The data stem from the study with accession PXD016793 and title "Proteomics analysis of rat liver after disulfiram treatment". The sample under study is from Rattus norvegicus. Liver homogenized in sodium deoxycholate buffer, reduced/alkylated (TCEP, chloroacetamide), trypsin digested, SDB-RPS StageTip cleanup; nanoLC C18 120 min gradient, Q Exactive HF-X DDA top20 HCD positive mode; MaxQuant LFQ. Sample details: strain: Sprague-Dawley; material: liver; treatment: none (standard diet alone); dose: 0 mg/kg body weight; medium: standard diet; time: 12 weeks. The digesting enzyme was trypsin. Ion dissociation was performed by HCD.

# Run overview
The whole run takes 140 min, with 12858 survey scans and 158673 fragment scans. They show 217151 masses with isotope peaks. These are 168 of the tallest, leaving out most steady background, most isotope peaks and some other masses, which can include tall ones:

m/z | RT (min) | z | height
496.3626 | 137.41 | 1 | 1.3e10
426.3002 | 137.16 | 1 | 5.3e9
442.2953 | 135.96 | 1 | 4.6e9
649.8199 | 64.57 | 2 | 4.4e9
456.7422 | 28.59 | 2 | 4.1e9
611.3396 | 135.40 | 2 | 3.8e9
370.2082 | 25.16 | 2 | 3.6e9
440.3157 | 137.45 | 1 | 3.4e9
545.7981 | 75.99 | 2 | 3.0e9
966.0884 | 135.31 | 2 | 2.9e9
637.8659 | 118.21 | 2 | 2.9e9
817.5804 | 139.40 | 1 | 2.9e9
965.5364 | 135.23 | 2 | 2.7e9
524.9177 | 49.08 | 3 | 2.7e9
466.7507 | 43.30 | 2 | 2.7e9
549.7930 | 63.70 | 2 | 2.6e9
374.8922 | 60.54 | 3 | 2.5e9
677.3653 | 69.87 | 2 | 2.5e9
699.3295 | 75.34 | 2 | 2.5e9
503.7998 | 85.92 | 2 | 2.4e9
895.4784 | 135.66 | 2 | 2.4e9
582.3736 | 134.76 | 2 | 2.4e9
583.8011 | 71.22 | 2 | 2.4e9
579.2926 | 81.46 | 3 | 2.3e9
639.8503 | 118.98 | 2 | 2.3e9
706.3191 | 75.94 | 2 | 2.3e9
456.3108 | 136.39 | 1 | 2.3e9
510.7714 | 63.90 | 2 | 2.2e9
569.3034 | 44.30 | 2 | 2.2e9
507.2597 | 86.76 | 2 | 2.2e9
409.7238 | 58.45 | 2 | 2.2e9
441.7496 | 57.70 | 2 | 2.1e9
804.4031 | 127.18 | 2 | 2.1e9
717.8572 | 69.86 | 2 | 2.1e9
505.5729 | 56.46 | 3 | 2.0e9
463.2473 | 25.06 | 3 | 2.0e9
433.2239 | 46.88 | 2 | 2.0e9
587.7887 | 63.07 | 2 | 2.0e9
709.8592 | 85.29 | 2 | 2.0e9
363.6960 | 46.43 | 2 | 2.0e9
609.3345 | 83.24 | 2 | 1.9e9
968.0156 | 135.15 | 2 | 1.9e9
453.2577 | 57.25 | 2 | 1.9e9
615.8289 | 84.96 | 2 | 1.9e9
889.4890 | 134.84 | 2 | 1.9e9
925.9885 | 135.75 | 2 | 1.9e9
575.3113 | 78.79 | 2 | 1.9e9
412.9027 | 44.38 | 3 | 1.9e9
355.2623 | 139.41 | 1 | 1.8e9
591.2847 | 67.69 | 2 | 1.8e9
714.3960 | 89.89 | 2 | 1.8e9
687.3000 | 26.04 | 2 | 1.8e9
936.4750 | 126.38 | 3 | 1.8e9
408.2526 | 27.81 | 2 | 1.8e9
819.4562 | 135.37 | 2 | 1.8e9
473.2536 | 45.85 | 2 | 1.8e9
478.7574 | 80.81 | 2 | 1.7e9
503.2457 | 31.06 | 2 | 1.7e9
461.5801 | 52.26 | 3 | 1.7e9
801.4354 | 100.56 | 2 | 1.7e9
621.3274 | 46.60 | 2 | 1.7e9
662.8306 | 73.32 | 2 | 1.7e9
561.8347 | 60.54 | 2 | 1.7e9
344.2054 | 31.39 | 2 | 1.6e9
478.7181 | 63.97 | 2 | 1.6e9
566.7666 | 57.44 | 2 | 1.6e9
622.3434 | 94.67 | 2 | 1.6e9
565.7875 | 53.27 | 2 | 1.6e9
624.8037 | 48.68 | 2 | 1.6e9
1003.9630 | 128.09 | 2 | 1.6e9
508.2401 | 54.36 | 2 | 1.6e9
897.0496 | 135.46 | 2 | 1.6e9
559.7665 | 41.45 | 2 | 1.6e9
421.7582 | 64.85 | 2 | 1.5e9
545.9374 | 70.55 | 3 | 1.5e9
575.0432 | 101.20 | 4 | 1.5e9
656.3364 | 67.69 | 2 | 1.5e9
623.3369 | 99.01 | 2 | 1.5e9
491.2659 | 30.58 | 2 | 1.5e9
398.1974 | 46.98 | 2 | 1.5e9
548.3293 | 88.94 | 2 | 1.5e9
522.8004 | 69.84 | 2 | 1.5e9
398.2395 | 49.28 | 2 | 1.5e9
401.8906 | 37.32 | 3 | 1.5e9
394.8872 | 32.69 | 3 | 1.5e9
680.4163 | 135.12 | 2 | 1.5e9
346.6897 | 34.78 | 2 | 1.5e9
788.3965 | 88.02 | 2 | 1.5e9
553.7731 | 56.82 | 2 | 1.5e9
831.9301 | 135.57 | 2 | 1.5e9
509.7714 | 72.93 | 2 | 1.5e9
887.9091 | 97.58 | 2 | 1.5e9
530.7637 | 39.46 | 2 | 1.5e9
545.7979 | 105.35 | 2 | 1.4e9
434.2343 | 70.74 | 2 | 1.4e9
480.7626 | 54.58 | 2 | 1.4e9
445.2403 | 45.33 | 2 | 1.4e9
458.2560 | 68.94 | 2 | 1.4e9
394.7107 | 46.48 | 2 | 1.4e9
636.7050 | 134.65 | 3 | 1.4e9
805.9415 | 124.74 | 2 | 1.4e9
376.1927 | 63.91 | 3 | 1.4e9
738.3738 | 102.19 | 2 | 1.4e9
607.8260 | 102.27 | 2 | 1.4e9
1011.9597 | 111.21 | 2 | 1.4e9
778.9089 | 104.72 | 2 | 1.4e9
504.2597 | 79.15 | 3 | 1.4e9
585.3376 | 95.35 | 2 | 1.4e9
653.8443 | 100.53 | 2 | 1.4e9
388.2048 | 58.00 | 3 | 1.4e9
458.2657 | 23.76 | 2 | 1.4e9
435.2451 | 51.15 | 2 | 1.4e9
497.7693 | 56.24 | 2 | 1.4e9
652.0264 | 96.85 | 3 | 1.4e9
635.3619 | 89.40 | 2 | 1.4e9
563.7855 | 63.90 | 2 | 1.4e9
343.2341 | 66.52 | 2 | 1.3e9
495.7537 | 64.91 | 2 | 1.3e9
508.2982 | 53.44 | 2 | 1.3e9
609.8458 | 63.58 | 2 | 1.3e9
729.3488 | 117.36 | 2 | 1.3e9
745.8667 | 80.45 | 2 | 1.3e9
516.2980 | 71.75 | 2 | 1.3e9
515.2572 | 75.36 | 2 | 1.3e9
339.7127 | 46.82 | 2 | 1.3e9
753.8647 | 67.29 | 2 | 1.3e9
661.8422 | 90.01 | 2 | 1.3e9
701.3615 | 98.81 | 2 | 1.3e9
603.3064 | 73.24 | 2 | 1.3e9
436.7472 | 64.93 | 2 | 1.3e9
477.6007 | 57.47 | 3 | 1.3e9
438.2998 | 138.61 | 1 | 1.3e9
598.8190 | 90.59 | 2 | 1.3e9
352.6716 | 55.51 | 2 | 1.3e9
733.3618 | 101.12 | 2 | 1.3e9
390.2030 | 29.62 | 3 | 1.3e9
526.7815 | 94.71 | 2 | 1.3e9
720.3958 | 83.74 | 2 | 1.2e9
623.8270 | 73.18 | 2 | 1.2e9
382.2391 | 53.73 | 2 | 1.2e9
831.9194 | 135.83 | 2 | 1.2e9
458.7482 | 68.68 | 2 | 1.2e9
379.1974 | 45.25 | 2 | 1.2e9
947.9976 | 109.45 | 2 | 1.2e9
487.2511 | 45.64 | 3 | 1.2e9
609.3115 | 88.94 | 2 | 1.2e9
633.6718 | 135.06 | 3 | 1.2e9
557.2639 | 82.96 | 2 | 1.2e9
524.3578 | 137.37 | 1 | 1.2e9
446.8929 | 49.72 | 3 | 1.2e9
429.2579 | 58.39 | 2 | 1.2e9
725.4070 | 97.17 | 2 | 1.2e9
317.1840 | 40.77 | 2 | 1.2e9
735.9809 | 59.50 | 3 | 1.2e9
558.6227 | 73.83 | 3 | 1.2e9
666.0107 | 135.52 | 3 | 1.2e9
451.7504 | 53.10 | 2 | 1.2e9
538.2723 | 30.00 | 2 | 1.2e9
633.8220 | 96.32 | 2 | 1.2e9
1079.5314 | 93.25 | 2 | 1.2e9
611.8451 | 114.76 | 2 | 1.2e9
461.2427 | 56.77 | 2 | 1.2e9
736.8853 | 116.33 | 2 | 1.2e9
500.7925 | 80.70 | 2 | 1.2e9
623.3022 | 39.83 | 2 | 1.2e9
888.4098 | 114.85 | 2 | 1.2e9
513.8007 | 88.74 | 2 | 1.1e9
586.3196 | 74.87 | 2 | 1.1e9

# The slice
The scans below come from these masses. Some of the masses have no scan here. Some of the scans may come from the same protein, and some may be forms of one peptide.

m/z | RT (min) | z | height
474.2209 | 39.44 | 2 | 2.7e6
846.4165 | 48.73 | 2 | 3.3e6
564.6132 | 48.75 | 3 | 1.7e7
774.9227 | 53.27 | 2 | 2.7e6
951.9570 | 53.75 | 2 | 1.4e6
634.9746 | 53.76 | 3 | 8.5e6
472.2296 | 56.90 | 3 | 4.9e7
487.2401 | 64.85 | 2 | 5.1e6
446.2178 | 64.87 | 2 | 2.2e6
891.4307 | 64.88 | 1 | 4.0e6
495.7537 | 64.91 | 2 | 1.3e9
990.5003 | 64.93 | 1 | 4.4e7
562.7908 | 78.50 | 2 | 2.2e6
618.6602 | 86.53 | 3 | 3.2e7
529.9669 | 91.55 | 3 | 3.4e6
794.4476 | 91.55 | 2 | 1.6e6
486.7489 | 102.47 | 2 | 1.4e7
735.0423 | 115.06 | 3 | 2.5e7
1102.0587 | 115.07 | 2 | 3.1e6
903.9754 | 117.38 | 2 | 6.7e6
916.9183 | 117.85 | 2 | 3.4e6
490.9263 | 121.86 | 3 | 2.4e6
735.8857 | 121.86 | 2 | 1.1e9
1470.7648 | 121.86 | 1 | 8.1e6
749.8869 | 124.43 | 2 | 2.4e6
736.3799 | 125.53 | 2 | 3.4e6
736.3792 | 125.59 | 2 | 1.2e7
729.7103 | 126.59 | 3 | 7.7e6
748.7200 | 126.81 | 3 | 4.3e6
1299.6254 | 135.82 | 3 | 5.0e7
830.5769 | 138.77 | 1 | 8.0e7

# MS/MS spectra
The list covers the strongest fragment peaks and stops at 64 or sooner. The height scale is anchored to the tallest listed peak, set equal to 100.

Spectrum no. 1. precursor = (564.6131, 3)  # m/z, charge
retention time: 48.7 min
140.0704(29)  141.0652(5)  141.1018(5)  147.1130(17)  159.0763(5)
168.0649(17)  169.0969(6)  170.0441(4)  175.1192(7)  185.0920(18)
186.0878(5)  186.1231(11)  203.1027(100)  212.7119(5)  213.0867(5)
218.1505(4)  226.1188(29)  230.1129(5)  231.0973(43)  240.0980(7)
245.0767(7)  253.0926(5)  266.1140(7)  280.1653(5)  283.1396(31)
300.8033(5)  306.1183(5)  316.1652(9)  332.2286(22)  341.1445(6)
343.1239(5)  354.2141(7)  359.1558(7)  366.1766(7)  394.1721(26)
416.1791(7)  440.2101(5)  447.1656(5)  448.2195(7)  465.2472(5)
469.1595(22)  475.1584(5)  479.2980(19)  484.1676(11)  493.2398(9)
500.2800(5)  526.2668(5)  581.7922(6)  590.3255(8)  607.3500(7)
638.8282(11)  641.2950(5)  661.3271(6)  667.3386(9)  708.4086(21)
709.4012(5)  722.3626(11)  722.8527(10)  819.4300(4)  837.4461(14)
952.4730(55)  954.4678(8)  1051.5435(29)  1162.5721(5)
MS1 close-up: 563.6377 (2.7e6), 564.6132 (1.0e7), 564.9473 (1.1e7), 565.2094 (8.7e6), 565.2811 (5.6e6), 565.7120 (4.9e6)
Peak assignments:
147.1130 y1+
186.0878 internal QG
203.1027 a2+
213.0867 b2-H2O+
226.1188 internal PQ
230.1129 internal TQ
231.0973 b2+
245.0767 internal DE
283.1396 internal QGP
332.2286 y2+
341.1445 b3-H2O+
359.1558 b3+
416.1791 b4+
479.2980 y3+
526.2668 y8++
581.7922 y9-NH3++
590.3255 y4-NH3+
607.3500 y4+
638.8282 y10++
641.2950 b6+
667.3386 y11++
708.4086 y5+
722.3626 y12-H2O++
722.8527 y12-NH3++
819.4300 y6-H2O+
837.4461 y6+
952.4730 y7+
1051.5435 y8+
1162.5721 y9-NH3+
Sequence: TEQGPQVDETQFK[Carbamidomethyl]K
Confidence in the match: 85%
From: Aldehyde dehydrogenase, mitochondrial (Aldh2, P11884)

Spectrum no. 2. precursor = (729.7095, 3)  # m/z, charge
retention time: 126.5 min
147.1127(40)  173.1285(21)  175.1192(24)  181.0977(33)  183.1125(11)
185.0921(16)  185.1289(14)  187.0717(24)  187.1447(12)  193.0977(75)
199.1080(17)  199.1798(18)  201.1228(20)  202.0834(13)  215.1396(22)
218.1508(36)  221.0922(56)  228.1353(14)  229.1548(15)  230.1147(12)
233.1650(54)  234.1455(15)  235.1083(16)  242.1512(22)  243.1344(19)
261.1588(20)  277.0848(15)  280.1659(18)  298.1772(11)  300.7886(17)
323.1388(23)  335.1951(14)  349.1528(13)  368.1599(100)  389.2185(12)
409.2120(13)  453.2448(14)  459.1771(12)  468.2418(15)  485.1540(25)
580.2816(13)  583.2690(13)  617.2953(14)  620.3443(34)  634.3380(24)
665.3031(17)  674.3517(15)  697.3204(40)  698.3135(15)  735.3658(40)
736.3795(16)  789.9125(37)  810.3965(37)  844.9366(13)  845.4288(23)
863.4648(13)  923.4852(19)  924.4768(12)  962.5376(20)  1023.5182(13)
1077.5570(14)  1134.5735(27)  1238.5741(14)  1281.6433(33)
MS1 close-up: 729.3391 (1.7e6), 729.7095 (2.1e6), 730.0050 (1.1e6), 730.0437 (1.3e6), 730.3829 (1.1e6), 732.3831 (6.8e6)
Peak assignments:
147.1127 y1+
193.0977 a2+
201.1228 y2-NH3+
218.1508 y2+
221.0922 b2+
280.1659 internal PTV-H2O
298.1772 internal PTV
368.1599 b3+
389.2185 internal FIQ
617.2953 internal PTVFGD
620.3443 y6+
735.3658 y7+
789.9125 y15++
844.9366 y16-H2O++
845.4288 y16-NH3++
863.4648 y8+
962.5376 y9+
1077.5570 y10+
1134.5735 y11+
1281.6433 y12+
Sequence: GYFIQPTVFGDVKDGMTIAK
Confidence in the match: 99%
From: Aldehyde dehydrogenase, mitochondrial (Aldh2, P11884)

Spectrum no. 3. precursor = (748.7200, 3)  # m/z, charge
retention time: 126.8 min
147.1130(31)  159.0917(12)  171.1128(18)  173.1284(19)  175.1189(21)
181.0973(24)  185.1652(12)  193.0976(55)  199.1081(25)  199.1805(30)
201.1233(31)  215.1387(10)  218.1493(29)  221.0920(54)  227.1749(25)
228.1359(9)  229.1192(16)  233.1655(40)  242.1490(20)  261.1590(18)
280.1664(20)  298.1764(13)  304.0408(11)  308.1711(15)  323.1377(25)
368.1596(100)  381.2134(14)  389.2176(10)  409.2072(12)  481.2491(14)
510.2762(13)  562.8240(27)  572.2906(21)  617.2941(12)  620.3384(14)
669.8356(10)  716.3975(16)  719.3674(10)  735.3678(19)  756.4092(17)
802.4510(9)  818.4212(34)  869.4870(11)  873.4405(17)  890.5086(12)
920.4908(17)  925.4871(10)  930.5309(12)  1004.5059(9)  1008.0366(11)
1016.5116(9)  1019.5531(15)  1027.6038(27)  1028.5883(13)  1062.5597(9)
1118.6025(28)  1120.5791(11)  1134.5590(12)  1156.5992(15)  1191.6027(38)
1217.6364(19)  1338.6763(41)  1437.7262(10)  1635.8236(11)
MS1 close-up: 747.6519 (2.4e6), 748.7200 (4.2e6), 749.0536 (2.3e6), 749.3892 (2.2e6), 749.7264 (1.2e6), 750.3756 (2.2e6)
Relative to scan 2, the neutral mass is about 57.03 Da heavier. The peaks in common include scan 2's b2+, b3+, y1+, y2+, y6+ and y7+. Moved by the same mass, divided by the ion's charge: that scan's y8+ to 920.4908, y9+ to 1019.5531, y11+ to 1191.6027, y12+ to 1338.6763, y15++ to 818.4212.
Peak assignments:
147.1130 y1+
171.1128 internal PT-CO
181.0973 internal PT-H2O
193.0976 a2+
199.1081 internal PT
201.1233 y2-NH3+
215.1387 internal TI
218.1493 y2+
221.0920 b2+
233.1655 internal FI-CO
242.1490 internal IQ
261.1590 internal FI
280.1664 internal PTV-H2O
298.1764 internal PTV
368.1596 b3+
389.2176 internal FIQ
481.2491 b4+
510.2762 y9++
617.2941 internal PTVFGD
620.3384 y6+
669.8356 y12++
719.3674 y13++
735.3678 y7+
818.4212 y15++
873.4405 y16-H2O++
920.4908 y8+
1019.5531 y9+
1191.6027 y11+
1338.6763 y12+
1437.7262 y13+
1635.8236 y15+
Sequence: GYFIQPTVFGDVK[Carbamidomethyl]DGMTIAK
Confidence in the match: 90%
From: Aldehyde dehydrogenase, mitochondrial (Aldh2, P11884)

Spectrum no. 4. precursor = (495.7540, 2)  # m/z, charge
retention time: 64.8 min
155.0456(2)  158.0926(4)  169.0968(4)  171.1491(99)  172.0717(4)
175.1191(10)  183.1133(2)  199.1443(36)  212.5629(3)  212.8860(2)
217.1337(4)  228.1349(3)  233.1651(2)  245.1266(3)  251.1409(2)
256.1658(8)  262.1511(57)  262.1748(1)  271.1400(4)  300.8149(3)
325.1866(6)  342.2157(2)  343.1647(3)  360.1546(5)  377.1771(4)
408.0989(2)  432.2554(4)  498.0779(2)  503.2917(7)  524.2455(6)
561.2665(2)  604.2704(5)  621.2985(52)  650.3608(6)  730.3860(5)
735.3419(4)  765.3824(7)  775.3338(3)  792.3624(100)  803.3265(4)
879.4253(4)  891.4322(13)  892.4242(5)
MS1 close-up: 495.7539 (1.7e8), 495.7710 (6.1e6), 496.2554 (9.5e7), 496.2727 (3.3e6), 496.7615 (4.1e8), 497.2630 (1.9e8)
Peak assignments:
158.0926 y1-NH3+
171.1491 a2+
172.0717 internal GN
175.1191 y1+
199.1443 b2+
245.1266 y2-NH3+
256.1658 b3+
262.1511 y2+
271.1400 internal VGN
360.1546 y3-NH3+
377.1771 y3+
524.2455 y4+
604.2704 y5-NH3+
621.2985 y5+
735.3419 y6+
775.3338 y7-NH3+
792.3624 y7+
891.4322 y8+
Sequence: VVGNPFDSR
Confidence in the match: 99%
From: Aldehyde dehydrogenase, mitochondrial (Aldh2, P11884)

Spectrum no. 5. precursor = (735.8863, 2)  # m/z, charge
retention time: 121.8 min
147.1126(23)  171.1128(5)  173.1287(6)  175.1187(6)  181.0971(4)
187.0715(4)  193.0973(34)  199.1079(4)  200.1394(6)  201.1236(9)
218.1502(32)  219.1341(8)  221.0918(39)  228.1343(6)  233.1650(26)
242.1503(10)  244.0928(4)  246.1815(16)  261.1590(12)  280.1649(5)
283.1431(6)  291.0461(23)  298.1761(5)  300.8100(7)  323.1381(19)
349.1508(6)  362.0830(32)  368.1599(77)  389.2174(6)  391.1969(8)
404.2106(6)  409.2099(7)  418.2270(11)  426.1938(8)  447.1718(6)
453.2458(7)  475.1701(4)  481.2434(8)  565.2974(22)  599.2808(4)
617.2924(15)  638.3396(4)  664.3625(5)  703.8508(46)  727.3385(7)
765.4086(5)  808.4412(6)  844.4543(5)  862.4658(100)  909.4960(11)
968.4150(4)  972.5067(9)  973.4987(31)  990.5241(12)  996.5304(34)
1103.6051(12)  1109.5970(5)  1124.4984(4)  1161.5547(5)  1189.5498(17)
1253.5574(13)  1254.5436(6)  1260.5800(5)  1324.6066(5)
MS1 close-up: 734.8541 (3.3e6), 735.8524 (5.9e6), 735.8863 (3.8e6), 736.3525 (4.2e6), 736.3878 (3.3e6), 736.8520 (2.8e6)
Compared with scan 2, the neutral mass is about 716.35 Da lighter. Recurring here: scan 2's b2+, b3+ and y1+. Moved by the same mass: that scan's y9+ to 246.1815 (y2+ here), y11+ to 418.2270 (y4+ here), y12+ to 565.2974 (y5+ here).
Peak assignments:
147.1126 y1+
171.1128 internal PT-CO
173.1287 internal TV-CO
181.0971 internal PT-H2O
193.0973 a2+
199.1079 internal PT
201.1236 internal TV
221.0918 b2+
233.1650 internal FI-CO
242.1503 internal IQ
246.1815 y2+
261.1590 internal FI
280.1649 internal PTV-H2O
298.1761 internal PTV
368.1599 b3+
389.2174 internal FIQ
418.2270 y4+
453.2458 a4+
481.2434 b4+
565.2974 y5+
617.2924 internal PTVFGD
664.3625 y6+
765.4086 y7+
844.4543 y8-H2O+
862.4658 y8+
972.5067 y9-H2O+
973.4987 y9-NH3+
990.5241 y9+
1103.6051 y10+
Sequence: GYFIQPTVFGDVK
Confidence in the match: 99%
From: Aldehyde dehydrogenase, mitochondrial (Aldh2, P11884)

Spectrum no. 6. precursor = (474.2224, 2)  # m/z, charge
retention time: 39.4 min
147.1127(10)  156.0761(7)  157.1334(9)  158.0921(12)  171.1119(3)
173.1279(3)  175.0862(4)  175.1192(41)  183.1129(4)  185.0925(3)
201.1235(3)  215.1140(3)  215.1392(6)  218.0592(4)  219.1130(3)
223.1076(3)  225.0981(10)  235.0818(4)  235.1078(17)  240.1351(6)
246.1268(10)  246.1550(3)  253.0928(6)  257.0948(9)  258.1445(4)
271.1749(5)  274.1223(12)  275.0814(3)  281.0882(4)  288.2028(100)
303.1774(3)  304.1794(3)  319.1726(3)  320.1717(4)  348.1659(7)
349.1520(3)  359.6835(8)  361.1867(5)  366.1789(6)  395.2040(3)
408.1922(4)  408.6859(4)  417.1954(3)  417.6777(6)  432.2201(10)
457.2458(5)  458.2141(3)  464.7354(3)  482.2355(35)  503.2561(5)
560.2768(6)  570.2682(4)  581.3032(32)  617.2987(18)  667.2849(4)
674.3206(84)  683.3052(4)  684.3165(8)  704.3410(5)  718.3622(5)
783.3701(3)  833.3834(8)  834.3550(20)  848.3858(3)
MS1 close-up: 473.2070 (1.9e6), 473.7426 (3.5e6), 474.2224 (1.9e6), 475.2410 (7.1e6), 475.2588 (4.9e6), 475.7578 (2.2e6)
Peak assignments:
158.0921 y1-NH3+
175.1192 y1+
246.1268 a2+
274.1223 b2+
275.0814 internal C[Carbamidomethyl]GG
361.1867 y3+
417.6777 y9++
432.2201 y4+
503.2561 y5+
560.2768 y6+
617.2987 y7+
674.3206 y8+
834.3550 y9+
Sequence: LC[Carbamidomethyl]GGGAAADR
Confidence in the match: 99%
From: Aldehyde dehydrogenase, mitochondrial (Aldh2, P11884)

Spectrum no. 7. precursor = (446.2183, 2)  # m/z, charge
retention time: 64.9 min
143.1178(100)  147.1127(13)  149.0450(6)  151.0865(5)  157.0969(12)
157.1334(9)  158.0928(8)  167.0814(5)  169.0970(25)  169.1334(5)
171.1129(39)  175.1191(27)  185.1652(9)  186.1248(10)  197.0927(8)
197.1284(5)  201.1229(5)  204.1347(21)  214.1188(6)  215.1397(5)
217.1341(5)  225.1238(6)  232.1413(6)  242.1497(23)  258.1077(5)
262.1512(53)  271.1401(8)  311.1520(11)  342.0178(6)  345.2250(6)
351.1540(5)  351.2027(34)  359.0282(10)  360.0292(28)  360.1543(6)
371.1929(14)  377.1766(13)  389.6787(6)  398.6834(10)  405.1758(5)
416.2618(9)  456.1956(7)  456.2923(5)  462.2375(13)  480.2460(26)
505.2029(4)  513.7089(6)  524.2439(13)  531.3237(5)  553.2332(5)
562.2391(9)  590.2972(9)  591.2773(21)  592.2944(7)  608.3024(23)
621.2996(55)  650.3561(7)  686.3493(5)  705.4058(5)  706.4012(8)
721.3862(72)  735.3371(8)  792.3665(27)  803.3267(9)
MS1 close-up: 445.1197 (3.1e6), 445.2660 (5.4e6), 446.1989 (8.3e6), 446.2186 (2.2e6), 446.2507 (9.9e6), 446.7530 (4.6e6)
Relative to scan 4, the neutral mass is about 99.07 Da lighter. The peaks in common include that scan's y1+, y2+, y3+, y4+, y5+, y6+ and y7+. Shifted by that mass: that scan's b3+ to 157.0969 (b2+ here).
Peak assignments:
157.0969 b2+
158.0928 y1-NH3+
175.1191 y1+
262.1512 y2+
271.1401 b3+
311.1520 y5++
360.1543 y3-NH3+
377.1766 y3+
524.2439 y4+
621.2996 y5+
735.3371 y6+
792.3665 y7+
Sequence: VGNPFDSR
Confidence in the match: 99%
From: Aldehyde dehydrogenase, mitochondrial (Aldh2, P11884)

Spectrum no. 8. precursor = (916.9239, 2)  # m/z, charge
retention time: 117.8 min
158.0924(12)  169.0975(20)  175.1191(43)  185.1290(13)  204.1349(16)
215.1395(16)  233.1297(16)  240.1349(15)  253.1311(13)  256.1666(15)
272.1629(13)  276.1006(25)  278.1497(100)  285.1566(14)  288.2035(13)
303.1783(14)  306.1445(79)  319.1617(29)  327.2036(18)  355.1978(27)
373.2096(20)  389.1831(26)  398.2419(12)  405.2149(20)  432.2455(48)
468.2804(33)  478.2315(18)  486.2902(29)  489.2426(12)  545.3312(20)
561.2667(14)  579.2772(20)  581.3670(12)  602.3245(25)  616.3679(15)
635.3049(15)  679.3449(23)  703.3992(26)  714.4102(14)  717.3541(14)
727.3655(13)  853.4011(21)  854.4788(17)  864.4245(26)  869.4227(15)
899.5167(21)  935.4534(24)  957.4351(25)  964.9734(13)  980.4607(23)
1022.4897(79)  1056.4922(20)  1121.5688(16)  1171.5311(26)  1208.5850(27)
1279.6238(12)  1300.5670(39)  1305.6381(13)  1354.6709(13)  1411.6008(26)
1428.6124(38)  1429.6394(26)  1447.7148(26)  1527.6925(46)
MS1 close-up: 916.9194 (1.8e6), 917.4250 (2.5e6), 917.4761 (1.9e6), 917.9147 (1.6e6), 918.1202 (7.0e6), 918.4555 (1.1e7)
Peak assignments:
158.0924 y1-NH3+
175.1191 y1+
278.1497 a2+
306.1445 b2+
405.2149 b3+
679.3449 y5+
957.4351 y7+
1056.4922 y8+
1171.5311 y9+
1300.5670 y10+
1411.6008 y11-NH3+
1428.6124 y11+
1527.6925 y12+
Sequence: [Carbamidomethyl]-TFVQEDVYDEFVER
Confidence in the match: 55%
From: Aldehyde dehydrogenase, mitochondrial (Aldh2, P11884), if the peptide is right

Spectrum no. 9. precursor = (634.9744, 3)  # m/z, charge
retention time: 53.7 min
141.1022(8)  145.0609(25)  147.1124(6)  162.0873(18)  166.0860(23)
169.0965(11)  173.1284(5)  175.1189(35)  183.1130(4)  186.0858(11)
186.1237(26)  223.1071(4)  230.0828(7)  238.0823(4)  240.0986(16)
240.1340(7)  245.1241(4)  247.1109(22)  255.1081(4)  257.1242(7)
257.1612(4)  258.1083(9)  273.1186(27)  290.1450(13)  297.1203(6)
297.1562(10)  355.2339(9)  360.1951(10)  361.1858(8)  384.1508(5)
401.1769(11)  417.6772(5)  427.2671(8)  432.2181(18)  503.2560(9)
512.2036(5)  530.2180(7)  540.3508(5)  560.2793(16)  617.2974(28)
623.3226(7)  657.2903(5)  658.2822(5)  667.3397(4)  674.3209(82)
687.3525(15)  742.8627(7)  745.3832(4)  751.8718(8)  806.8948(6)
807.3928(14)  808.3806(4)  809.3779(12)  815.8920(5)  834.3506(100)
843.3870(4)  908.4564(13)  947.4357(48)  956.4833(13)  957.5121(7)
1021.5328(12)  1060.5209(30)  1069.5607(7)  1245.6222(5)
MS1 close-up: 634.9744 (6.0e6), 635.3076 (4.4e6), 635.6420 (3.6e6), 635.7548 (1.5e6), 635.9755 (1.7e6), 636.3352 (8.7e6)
Compared with scan 6, this peptide measures about 955.47 Da heavier. Recurring here: scan 6's y3+, y4+, y5+, y6+, y7+, y8+, y9+ and y9++.
Peak assignments:
145.0609 b2+
175.1189 y1+
186.0858 internal GQ
240.0986 internal QE-H2O
245.1241 a3+
255.1081 b3-H2O+
257.1242 internal QQ
257.1612 internal AK[Carbamidomethyl]
258.1083 internal QE
273.1186 b3+
290.1450 y2+
361.1858 y3+
384.1508 b4-NH3+
401.1769 b4+
417.6772 y9++
427.2671 internal GAK[Carbamidomethyl]L
432.2181 y4+
503.2560 y5+
512.2036 b5-H2O+
530.2180 b5+
560.2793 y6+
617.2974 y7+
623.3226 y12++
657.2903 y8-NH3+
658.2822 b7+
674.3209 y8+
687.3525 y14++
742.8627 y15-H2O++
751.8718 y15++
806.8948 y16-H2O++
807.3928 b17++
815.8920 y16++
834.3506 y9+
843.3870 b8+
947.4357 y10+
956.4833 b9+
1060.5209 y11+
1069.5607 b10+
1245.6222 y12+
Sequence: SGQQEGAK[Carbamidomethyl]LLC[Carbamidomethyl]GGGAAADR
Confidence in the match: 90%
From: Aldehyde dehydrogenase, mitochondrial (Aldh2, P11884)

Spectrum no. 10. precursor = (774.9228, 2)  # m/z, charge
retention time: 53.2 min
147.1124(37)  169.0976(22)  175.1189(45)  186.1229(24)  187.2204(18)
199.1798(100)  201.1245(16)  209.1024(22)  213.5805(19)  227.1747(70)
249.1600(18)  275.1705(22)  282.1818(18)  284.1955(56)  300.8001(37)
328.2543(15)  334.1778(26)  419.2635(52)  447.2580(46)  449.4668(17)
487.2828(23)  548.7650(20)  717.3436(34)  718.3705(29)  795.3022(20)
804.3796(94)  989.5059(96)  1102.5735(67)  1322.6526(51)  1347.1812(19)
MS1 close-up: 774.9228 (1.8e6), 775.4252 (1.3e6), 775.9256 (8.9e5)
Peak assignments:
147.1124 y1+
199.1798 a2+
201.1245 y2-NH3+
227.1747 b2+
275.1705 y3+
284.1955 b3+
419.2635 a4+
447.2580 b4+
717.3436 y7+
718.3705 y13++
804.3796 y8+
989.5059 y9+
1102.5735 y10+
1322.6526 y12+
Sequence: ILGYIK[Carbamidomethyl]SGQQEGAK
Confidence in the match: 75%
From: Aldehyde dehydrogenase, mitochondrial (Aldh2, P11884), if the peptide is right

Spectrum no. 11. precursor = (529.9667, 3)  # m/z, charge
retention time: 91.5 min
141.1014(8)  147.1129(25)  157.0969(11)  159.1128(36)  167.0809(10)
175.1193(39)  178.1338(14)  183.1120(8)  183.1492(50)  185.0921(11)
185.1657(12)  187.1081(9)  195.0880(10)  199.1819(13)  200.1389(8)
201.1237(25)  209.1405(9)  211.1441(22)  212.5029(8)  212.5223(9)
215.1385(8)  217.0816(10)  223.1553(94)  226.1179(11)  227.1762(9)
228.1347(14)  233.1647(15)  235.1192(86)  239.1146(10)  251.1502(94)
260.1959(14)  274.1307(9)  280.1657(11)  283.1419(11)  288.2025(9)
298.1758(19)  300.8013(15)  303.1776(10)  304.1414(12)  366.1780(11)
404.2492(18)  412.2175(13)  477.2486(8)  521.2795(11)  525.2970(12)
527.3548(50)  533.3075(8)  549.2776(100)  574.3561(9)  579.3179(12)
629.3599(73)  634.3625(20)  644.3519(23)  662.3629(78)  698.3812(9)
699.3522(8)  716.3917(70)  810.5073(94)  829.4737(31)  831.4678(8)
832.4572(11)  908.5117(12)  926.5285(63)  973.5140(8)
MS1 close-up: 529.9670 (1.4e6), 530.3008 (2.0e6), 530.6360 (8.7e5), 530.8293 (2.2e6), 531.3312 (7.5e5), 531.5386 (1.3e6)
Peak assignments:
147.1129 y1+
235.1192 b2+
280.1657 internal PSL-H2O
283.1419 internal PQG
298.1758 internal PSL
304.1414 b3-H2O+
404.2492 y4+
412.2175 internal PSLN
521.2795 a5+
549.2776 b5+
629.3599 y6+
634.3625 a6+
644.3519 b6-H2O+
662.3629 b6+
698.3812 y7-H2O+
716.3917 y7+
829.4737 y8+
908.5117 y9-H2O+
926.5285 y9+
Sequence: HPSLNIPLSPQGTVK
Confidence in the match: 99%
From: Tapasin-related protein (Tapbpl, A6ILT2)

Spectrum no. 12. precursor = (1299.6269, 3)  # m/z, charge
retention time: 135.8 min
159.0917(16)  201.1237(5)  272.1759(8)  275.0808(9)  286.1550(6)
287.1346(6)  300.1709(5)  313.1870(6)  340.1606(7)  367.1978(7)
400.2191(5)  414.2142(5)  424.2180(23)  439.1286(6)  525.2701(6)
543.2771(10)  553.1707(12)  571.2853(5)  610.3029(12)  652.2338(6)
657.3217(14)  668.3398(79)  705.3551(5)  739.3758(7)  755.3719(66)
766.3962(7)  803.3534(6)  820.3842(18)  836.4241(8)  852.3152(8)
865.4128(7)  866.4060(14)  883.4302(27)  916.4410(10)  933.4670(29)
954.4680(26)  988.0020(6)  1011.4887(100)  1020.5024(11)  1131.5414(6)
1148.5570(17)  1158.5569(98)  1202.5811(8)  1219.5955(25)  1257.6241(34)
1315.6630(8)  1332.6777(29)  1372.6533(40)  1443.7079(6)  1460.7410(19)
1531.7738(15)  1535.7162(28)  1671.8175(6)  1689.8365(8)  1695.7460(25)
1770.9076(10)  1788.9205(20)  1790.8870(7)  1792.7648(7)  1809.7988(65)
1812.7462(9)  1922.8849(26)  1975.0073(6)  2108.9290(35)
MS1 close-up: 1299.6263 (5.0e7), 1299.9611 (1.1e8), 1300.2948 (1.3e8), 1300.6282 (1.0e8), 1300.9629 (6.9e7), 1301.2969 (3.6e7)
Peak assignments:
159.0917 immonium W
201.1237 a2+
272.1759 internal WI-CO
275.0808 internal NC[Carbamidomethyl]
286.1550 internal VW
287.1346 internal SQA
300.1709 internal WI
313.1870 internal QAL
367.1978 y3+
400.2191 internal LSQA
414.2142 internal WIN
424.2180 y4+
439.1286 internal C[Carbamidomethyl]YD
525.2701 b5-H2O+
543.2771 b5+
553.1707 internal NC[Carbamidomethyl]YD
571.2853 y5+
610.3029 b11++
657.3217 b6+
668.3398 y6+
755.3719 y7+
766.3962 b14++
803.3534 b7-NH3+
820.3842 b7+
836.4241 b16-H2O++
865.4128 y8-H2O+
866.4060 y8-NH3+
883.4302 y8+
916.4410 b8-NH3+
933.4670 b8+
954.4680 y9+
988.0020 b18++
1011.4887 y10+
1020.5024 b9+
1131.5414 b10-NH3+
1148.5570 b10+
1158.5569 y11+
1219.5955 b11+
1257.6241 y12+
1315.6630 b12-NH3+
1332.6777 b12+
1372.6533 y13+
1460.7410 b13+
1531.7738 b14+
1535.7162 y14+
1689.8365 b16+
1695.7460 y15+
1770.9076 b17-H2O+
1788.9205 b17+
1792.7648 y16-NH3+
1809.7988 y16+
1922.8849 y17+
1975.0073 b18+
Sequence: DLDKANYLSQALQAGTVWINC[Carbamidomethyl]YDVFGAQSPFGGYK
Confidence in the match: 99%
From: Aldehyde dehydrogenase, mitochondrial (Aldh2, P11884)

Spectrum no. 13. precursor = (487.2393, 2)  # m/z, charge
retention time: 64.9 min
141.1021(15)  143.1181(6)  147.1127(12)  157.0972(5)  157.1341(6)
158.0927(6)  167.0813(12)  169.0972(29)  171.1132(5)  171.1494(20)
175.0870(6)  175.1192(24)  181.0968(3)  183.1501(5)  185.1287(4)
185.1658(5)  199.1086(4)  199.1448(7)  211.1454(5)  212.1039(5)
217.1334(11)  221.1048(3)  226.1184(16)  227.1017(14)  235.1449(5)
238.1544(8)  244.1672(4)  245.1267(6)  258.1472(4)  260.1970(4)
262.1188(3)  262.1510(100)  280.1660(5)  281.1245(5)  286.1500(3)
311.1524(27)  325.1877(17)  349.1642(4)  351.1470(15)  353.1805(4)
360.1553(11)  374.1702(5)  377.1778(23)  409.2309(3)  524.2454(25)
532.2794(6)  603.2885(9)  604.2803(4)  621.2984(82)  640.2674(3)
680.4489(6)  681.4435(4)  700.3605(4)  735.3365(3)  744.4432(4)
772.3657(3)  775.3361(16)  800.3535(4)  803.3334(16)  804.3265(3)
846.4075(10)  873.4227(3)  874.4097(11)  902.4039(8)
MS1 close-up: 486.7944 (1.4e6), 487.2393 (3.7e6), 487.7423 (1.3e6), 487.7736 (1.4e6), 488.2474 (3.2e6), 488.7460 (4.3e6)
Compared with scan 4, this peptide measures about 17.03 Da lighter. Recurring here: that scan's b2+, y1+, y2+, y3+, y4+ and y5+. Moved by the same mass: scan 4's y7+ to 775.3361, y8+ to 874.4097.
Peak assignments:
157.0972 internal VG
158.0927 y1-NH3+
171.1494 a2+
175.1192 y1+
199.1448 b2+
238.1544 b3-H2O+
245.1267 y2-NH3+
262.1510 y2+
311.1524 y5++
325.1877 a4+
351.1470 y6-NH3++
353.1805 b4+
360.1553 y3-NH3+
377.1778 y3+
524.2454 y4+
603.2885 y5-H2O+
621.2984 y5+
775.3361 y7+
874.4097 y8+
Sequence: VVGN[Ammonia-loss]PFDSR
Confidence in the match: 65%
From: Aldehyde dehydrogenase, mitochondrial (Aldh2, P11884), if the peptide is right

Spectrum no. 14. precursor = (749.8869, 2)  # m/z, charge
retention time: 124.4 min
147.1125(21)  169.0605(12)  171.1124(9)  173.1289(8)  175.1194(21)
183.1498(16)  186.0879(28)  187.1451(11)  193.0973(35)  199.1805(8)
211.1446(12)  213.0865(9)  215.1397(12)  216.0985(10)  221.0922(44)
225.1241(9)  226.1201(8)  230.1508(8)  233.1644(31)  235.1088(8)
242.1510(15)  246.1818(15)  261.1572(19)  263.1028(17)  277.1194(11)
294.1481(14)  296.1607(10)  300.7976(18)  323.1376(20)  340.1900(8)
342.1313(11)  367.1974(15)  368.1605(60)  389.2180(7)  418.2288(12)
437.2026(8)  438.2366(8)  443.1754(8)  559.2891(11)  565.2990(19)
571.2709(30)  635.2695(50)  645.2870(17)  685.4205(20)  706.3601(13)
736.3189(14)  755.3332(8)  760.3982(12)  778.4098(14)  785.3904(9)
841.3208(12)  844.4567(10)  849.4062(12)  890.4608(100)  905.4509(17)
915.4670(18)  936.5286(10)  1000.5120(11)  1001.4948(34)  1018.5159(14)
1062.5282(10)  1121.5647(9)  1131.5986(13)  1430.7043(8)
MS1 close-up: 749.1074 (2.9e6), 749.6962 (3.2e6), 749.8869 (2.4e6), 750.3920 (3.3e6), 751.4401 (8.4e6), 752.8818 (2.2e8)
Against scan 5, the neutral mass is about 28.00 Da heavier. The peaks in common include scan 5's b2+, b3+, y1+, y2+, y4+ and y5+. Moved by the same mass: scan 5's y8+ to 890.4608, y9+ to 1018.5159, y10+ to 1131.5986.
Peak assignments:
147.1125 y1+
193.0973 a2+
221.0922 b2+
246.1818 y2+
368.1605 b3+
389.2180 internal FIQ
418.2288 y4+
565.2990 y5+
645.2870 internal PT[Formyl]VFGD
706.3601 b6+
890.4608 y8+
1000.5120 y9-H2O+
1001.4948 y9-NH3+
1018.5159 y9+
1131.5986 y10+
Sequence: GYFIQPT[Formyl]VFGDVK
Confidence in the match: 85%
From: Aldehyde dehydrogenase, mitochondrial (Aldh2, P11884)

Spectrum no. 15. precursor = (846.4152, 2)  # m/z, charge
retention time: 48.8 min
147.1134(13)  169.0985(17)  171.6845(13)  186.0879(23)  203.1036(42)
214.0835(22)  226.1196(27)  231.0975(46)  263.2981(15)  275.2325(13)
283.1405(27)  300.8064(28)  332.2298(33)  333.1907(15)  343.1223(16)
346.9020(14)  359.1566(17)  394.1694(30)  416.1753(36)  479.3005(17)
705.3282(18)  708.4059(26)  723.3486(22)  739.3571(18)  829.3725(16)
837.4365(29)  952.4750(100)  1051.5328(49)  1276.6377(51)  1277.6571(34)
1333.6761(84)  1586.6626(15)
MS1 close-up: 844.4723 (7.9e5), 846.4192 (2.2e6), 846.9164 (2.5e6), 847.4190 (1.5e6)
The same neutral mass as scan 1, at another charge and at about the same time. Shared peaks include that scan's b4+, y1+, y2+, y3+, y5+, y6+, y7+ and y8+.
Peak assignments:
147.1134 y1+
186.0879 internal QG
203.1036 a2+
226.1196 internal PQ
231.0975 b2+
283.1405 internal QGP
332.2298 y2+
333.1907 internal FK[Carbamidomethyl]
359.1566 b3+
416.1753 b4+
479.3005 y3+
708.4059 y5+
837.4365 y6+
952.4750 y7+
1051.5328 y8+
1276.6377 y10+
1333.6761 y11+
Sequence: TEQGPQVDETQFK[Carbamidomethyl]K
Confidence in the match: 90%
From: Aldehyde dehydrogenase, mitochondrial (Aldh2, P11884)

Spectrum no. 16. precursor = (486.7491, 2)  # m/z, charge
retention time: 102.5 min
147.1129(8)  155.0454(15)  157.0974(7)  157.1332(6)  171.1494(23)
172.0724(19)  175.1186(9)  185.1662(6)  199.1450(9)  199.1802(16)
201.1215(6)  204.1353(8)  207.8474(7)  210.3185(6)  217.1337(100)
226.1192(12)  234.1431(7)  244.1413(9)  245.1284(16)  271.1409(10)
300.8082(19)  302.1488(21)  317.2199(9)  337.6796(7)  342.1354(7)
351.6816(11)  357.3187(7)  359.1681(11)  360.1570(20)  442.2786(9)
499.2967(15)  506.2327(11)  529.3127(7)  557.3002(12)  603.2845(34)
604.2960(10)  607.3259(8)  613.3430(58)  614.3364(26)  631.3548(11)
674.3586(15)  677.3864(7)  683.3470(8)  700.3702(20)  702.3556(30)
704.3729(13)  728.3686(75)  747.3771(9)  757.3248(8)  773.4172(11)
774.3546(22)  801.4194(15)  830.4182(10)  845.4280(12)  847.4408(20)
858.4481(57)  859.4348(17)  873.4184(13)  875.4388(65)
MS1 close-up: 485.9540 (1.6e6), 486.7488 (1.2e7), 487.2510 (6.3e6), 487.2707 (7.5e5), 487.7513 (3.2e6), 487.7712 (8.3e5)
Relative to scan 4, this peptide measures about 18.01 Da lighter. The peaks in common include that scan's b2+ and y1+. Shifted by that mass: that scan's y2+ to 244.1413, y3+ to 359.1681, y4+ to 506.2327, y5+ to 603.2845, y7+ to 774.3546.
Peak assignments:
171.1494 a2+
175.1186 y1+
199.1450 b2+
244.1413 y2+
302.1488 y5++
342.1354 y3-NH3+
359.1681 y3+
506.2327 y4+
603.2845 y5+
614.3364 b6+
757.3248 y7-NH3+
774.3546 y7+
873.4184 y8+
Sequence: VVGNPFDS[Dehydrated]R
Confidence in the match: 50%
Could also be: VVGNPFD[Dehydrated]SR 40%
From: Aldehyde dehydrogenase, mitochondrial (Aldh2, P11884)

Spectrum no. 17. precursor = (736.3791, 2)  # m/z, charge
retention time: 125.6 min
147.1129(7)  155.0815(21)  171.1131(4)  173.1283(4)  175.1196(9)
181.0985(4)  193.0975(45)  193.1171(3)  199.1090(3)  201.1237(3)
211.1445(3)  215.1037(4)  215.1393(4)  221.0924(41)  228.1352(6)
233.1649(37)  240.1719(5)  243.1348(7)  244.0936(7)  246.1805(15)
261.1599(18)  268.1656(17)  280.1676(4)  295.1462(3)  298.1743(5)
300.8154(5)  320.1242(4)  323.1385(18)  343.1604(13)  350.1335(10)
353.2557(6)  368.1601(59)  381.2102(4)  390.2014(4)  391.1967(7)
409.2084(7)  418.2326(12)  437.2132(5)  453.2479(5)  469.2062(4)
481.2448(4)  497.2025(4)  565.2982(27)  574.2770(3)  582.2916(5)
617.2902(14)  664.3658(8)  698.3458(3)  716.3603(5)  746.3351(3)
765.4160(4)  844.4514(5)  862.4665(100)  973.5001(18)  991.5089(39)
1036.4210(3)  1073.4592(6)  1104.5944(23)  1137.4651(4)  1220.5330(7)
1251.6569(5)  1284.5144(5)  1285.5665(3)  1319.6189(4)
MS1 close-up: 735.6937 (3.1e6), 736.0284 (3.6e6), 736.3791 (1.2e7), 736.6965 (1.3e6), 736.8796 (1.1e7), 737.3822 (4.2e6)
Against scan 5, the neutral mass is about 0.99 Da heavier. Recurring here: that scan's b4+, y1+, y2+, y4+, y5+, y6+, y7+ and y8+. Moved by the same mass: scan 5's y9+ to 991.5089, y10+ to 1104.5944.
Peak assignments:
147.1129 y1+
171.1131 internal PT-CO
173.1283 internal TV-CO
181.0985 internal PT-H2O
193.0975 a2+
199.1090 internal PT
201.1237 internal TV
215.1037 internal DV
215.1393 internal IQ[Deamidated]-CO
221.0924 b2+
233.1649 internal FI-CO
243.1348 internal IQ[Deamidated]
246.1805 y2+
261.1599 internal FI
280.1676 internal PTV-H2O
298.1743 internal PTV
320.1242 internal FGD
368.1601 b3+
390.2014 internal FIQ[Deamidated]
418.2326 y4+
453.2479 a4+
481.2448 b4+
565.2982 y5+
617.2902 internal PTVFGD
664.3658 y6+
765.4160 y7+
844.4514 y8-H2O+
862.4665 y8+
973.5001 y9-H2O+
991.5089 y9+
1104.5944 y10+
1251.6569 y11+
Sequence: GYFIQ[Deamidated]PTVFGDVK
Confidence in the match: 99%
From: Aldehyde dehydrogenase, mitochondrial (Aldh2, P11884)

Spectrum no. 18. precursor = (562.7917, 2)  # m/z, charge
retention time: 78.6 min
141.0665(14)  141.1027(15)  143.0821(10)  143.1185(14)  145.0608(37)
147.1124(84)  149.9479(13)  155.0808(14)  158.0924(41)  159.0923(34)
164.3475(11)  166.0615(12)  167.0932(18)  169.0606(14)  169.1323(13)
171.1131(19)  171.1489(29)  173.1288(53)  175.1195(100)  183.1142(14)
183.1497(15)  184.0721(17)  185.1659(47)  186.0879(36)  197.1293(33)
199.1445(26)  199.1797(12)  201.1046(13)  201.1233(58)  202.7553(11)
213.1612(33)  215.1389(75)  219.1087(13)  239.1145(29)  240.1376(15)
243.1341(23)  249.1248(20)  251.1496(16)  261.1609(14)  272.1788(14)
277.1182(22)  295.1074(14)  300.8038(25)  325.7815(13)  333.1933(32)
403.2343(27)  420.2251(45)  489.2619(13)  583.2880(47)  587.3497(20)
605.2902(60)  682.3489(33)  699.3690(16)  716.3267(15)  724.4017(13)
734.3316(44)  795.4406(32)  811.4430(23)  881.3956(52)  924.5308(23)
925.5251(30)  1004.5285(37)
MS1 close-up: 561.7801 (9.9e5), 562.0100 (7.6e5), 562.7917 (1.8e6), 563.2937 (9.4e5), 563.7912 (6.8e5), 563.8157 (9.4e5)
Peak assignments:
145.0608 b2+
147.1124 y1+
159.0923 immonium W
184.0721 b3-H2O+
333.1933 y2+
420.2251 y3+
583.2880 y4+
795.4406 y6+
Sequence: GSGQLVYSWK
Confidence in the match: 99%
From: Tapasin-related protein (Tapbpl, A6ILT2)

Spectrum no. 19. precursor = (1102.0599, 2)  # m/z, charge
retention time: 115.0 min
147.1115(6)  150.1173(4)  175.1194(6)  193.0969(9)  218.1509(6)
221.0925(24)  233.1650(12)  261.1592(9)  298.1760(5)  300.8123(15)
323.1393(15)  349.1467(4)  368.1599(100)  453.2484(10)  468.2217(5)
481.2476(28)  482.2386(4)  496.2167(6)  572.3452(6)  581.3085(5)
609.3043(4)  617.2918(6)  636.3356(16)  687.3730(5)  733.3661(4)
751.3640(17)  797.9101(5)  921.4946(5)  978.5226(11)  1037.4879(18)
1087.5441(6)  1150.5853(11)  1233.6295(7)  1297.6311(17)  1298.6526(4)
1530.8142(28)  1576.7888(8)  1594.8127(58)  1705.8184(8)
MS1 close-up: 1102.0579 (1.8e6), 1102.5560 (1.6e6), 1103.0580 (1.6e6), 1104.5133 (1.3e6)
Relative to scan 2, this peptide measures about 16.00 Da heavier. The peaks in common include scan 2's b2+, b3+, y1+ and y2+. Shifted by that mass: that scan's y6+ to 636.3356, y7+ to 751.3640, y9+ to 978.5226, y11+ to 1150.5853, y12+ to 1297.6311.
Peak assignments:
147.1115 y1+
193.0969 a2+
218.1509 y2+
221.0925 b2+
233.1650 internal FI-CO
261.1592 internal FI
298.1760 internal PTV
368.1599 b3+
453.2484 a4+
481.2476 b4+
581.3085 a5+
609.3043 b5+
617.2918 internal PTVFGD
636.3356 y6+
733.3661 y7-H2O+
751.3640 y7+
797.9101 y15++
978.5226 y9+
1150.5853 y11+
1297.6311 y12+
1530.8142 y15-CH4SO+
1576.7888 y15-H2O+
1594.8127 y15+
1705.8184 y16-NH3+
Sequence: GYFIQPTVFGDVKDGM[Oxidation]TIAK
Confidence in the match: 99%
From: Aldehyde dehydrogenase, mitochondrial (Aldh2, P11884)

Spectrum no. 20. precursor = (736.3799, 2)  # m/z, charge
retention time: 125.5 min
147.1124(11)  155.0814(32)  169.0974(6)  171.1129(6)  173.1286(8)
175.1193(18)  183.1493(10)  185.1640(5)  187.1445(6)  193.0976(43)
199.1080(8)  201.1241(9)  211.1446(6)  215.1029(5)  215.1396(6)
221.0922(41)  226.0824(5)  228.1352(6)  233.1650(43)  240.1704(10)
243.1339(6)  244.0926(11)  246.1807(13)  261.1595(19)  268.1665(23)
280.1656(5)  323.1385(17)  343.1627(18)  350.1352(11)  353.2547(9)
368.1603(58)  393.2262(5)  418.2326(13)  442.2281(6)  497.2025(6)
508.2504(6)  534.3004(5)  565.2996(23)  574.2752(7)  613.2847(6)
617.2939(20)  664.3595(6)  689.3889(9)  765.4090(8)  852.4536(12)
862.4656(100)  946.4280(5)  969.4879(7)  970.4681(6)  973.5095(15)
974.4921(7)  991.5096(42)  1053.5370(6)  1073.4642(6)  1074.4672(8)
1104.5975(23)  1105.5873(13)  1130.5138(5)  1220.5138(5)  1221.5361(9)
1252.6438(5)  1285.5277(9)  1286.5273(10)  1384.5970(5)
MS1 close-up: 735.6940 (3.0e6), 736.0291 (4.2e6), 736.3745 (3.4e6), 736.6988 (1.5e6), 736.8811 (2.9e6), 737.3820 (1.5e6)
The same precursor as scan 17 and at about the same time. Recurring here: that scan's y2+, y4+, y5+, y6+, y7+, y8+, y9+ and y10+.
Peak assignments:
147.1124 y1+
171.1129 internal PT-CO
173.1286 internal TV-CO
193.0976 a2+
199.1080 internal PT
201.1241 internal TV
215.1029 internal DV
215.1396 internal IQ[Deamidated]-CO
221.0922 b2+
233.1650 internal FI-CO
243.1339 internal IQ[Deamidated]
246.1807 y2+
261.1595 internal FI
368.1603 b3+
418.2326 y4+
565.2996 y5+
617.2939 internal PTVFGD
664.3595 y6+
765.4090 y7+
862.4656 y8+
973.5095 y9-H2O+
974.4921 y9-NH3+
991.5096 y9+
1104.5975 y10+
Sequence: GYFIQ[Deamidated]PTVFGDVK
Confidence in the match: 99%
From: Aldehyde dehydrogenase, mitochondrial (Aldh2, P11884)

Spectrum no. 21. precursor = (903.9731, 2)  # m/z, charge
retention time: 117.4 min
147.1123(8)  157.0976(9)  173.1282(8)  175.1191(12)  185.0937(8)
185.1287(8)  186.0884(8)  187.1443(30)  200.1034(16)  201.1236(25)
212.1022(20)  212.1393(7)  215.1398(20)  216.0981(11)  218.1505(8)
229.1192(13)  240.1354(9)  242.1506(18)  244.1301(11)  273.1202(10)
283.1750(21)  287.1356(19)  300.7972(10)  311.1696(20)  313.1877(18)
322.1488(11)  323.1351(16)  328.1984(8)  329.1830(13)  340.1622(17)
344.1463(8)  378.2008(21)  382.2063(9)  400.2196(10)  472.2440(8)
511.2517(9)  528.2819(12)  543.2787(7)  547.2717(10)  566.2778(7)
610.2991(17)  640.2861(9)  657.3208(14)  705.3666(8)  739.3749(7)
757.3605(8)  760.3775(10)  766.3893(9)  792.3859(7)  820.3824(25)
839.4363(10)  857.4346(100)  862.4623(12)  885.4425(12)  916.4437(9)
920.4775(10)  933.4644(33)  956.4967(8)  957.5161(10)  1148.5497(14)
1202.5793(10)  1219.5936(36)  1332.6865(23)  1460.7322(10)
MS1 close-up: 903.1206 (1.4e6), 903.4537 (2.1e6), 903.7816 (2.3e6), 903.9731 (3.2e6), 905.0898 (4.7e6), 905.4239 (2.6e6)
Relative to scan 12, the neutral mass is about 2089.93 Da lighter. Recurring here: scan 12's b7+, b8+, b10+, b11+, b11++, b12+, b13+ and b14++.
Peak assignments:
185.1287 internal AL
186.0884 internal AN
200.1034 internal QA
201.1236 a2+
216.0981 internal SQ
229.1192 b2+
242.1506 internal LQ
244.1301 internal DK
287.1356 internal SQA
313.1877 internal QAL
329.1830 y4-H2O+
344.1463 b3+
400.2196 internal LSQA
472.2440 b4+
543.2787 b5+
566.2778 b10-NH3++
610.2991 b11++
640.2861 b6-NH3+
657.3208 b6+
766.3893 b14++
792.3859 a7+
820.3824 b7+
857.4346 y9-NH3+
916.4437 b8-NH3+
933.4644 b8+
1148.5497 b10+
1202.5793 b11-NH3+
1219.5936 b11+
1332.6865 b12+
1460.7322 b13+
Sequence: DLDKANYLSQALQAGTV
Confidence in the match: 90%
From: Aldehyde dehydrogenase, mitochondrial (Aldh2, P11884)

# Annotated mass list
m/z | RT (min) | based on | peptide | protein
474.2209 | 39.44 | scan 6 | LC[Carbamidomethyl]GGGAAADR | Aldh2
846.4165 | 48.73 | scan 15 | TEQGPQVDETQFK[Carbamidomethyl]K | Aldh2
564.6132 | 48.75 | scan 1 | TEQGPQVDETQFK[Carbamidomethyl]K | Aldh2
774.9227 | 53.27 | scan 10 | ILGYIK[Carbamidomethyl]SGQQEGAK (uncertain) | Aldh2, if the peptide is right
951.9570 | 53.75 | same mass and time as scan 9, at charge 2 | SGQQEGAK[Carbamidomethyl]LLC[Carbamidomethyl]GGGAAADR | Aldh2
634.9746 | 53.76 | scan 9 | SGQQEGAK[Carbamidomethyl]LLC[Carbamidomethyl]GGGAAADR | Aldh2
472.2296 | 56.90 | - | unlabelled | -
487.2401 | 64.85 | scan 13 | VVGN[Ammonia-loss]PFDSR (uncertain) | Aldh2, if the peptide is right
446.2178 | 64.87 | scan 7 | VGNPFDSR | Aldh2
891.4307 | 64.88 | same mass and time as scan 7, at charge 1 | VGNPFDSR | Aldh2
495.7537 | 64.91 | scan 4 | VVGNPFDSR | Aldh2
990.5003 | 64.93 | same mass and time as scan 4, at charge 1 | VVGNPFDSR | Aldh2
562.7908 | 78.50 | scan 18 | GSGQLVYSWK | Tapbpl
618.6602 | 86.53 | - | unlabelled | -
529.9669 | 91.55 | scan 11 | HPSLNIPLSPQGTVK | Tapbpl
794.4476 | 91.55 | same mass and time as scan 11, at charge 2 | HPSLNIPLSPQGTVK | Tapbpl
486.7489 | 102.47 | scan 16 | VVGNPFDS[Dehydrated]R (site uncertain) | Aldh2
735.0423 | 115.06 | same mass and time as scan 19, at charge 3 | GYFIQPTVFGDVKDGM[Oxidation]TIAK | Aldh2
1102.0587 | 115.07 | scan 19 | GYFIQPTVFGDVKDGM[Oxidation]TIAK | Aldh2
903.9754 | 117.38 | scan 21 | DLDKANYLSQALQAGTV | Aldh2
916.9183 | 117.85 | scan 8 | [Carbamidomethyl]-TFVQEDVYDEFVER (uncertain) | Aldh2, if the peptide is right
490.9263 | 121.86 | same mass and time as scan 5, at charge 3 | GYFIQPTVFGDVK | Aldh2
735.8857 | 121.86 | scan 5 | GYFIQPTVFGDVK | Aldh2
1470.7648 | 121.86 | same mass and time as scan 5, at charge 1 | GYFIQPTVFGDVK | Aldh2
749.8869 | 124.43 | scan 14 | GYFIQPT[Formyl]VFGDVK | Aldh2
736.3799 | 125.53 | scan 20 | GYFIQ[Deamidated]PTVFGDVK | Aldh2
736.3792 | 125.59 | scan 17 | GYFIQ[Deamidated]PTVFGDVK | Aldh2
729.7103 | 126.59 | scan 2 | GYFIQPTVFGDVKDGMTIAK | Aldh2
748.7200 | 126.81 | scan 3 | GYFIQPTVFGDVK[Carbamidomethyl]DGMTIAK | Aldh2
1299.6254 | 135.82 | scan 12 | DLDKANYLSQALQAGTVWINC[Carbamidomethyl]YDVFGAQSPFGGYK | Aldh2
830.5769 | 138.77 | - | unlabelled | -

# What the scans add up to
- Scans 1, 2, 3, 4, 5, 6, 7, 9, 12, 14, 15, 16, 17, 19, 20 and 21: 9 peptides of Aldehyde dehydrogenase, mitochondrial (Aldh2, P11884). These scans cover residues 349-371, 378-416 and 454-488 of its 519 residues. Scans 8, 10 and 13 may belong here too.
- Scans 11 and 18: 2 peptides of Tapasin-related protein (Tapbpl, A6ILT2). These scans cover residues 173-187 and 234-243 of its 446 residues.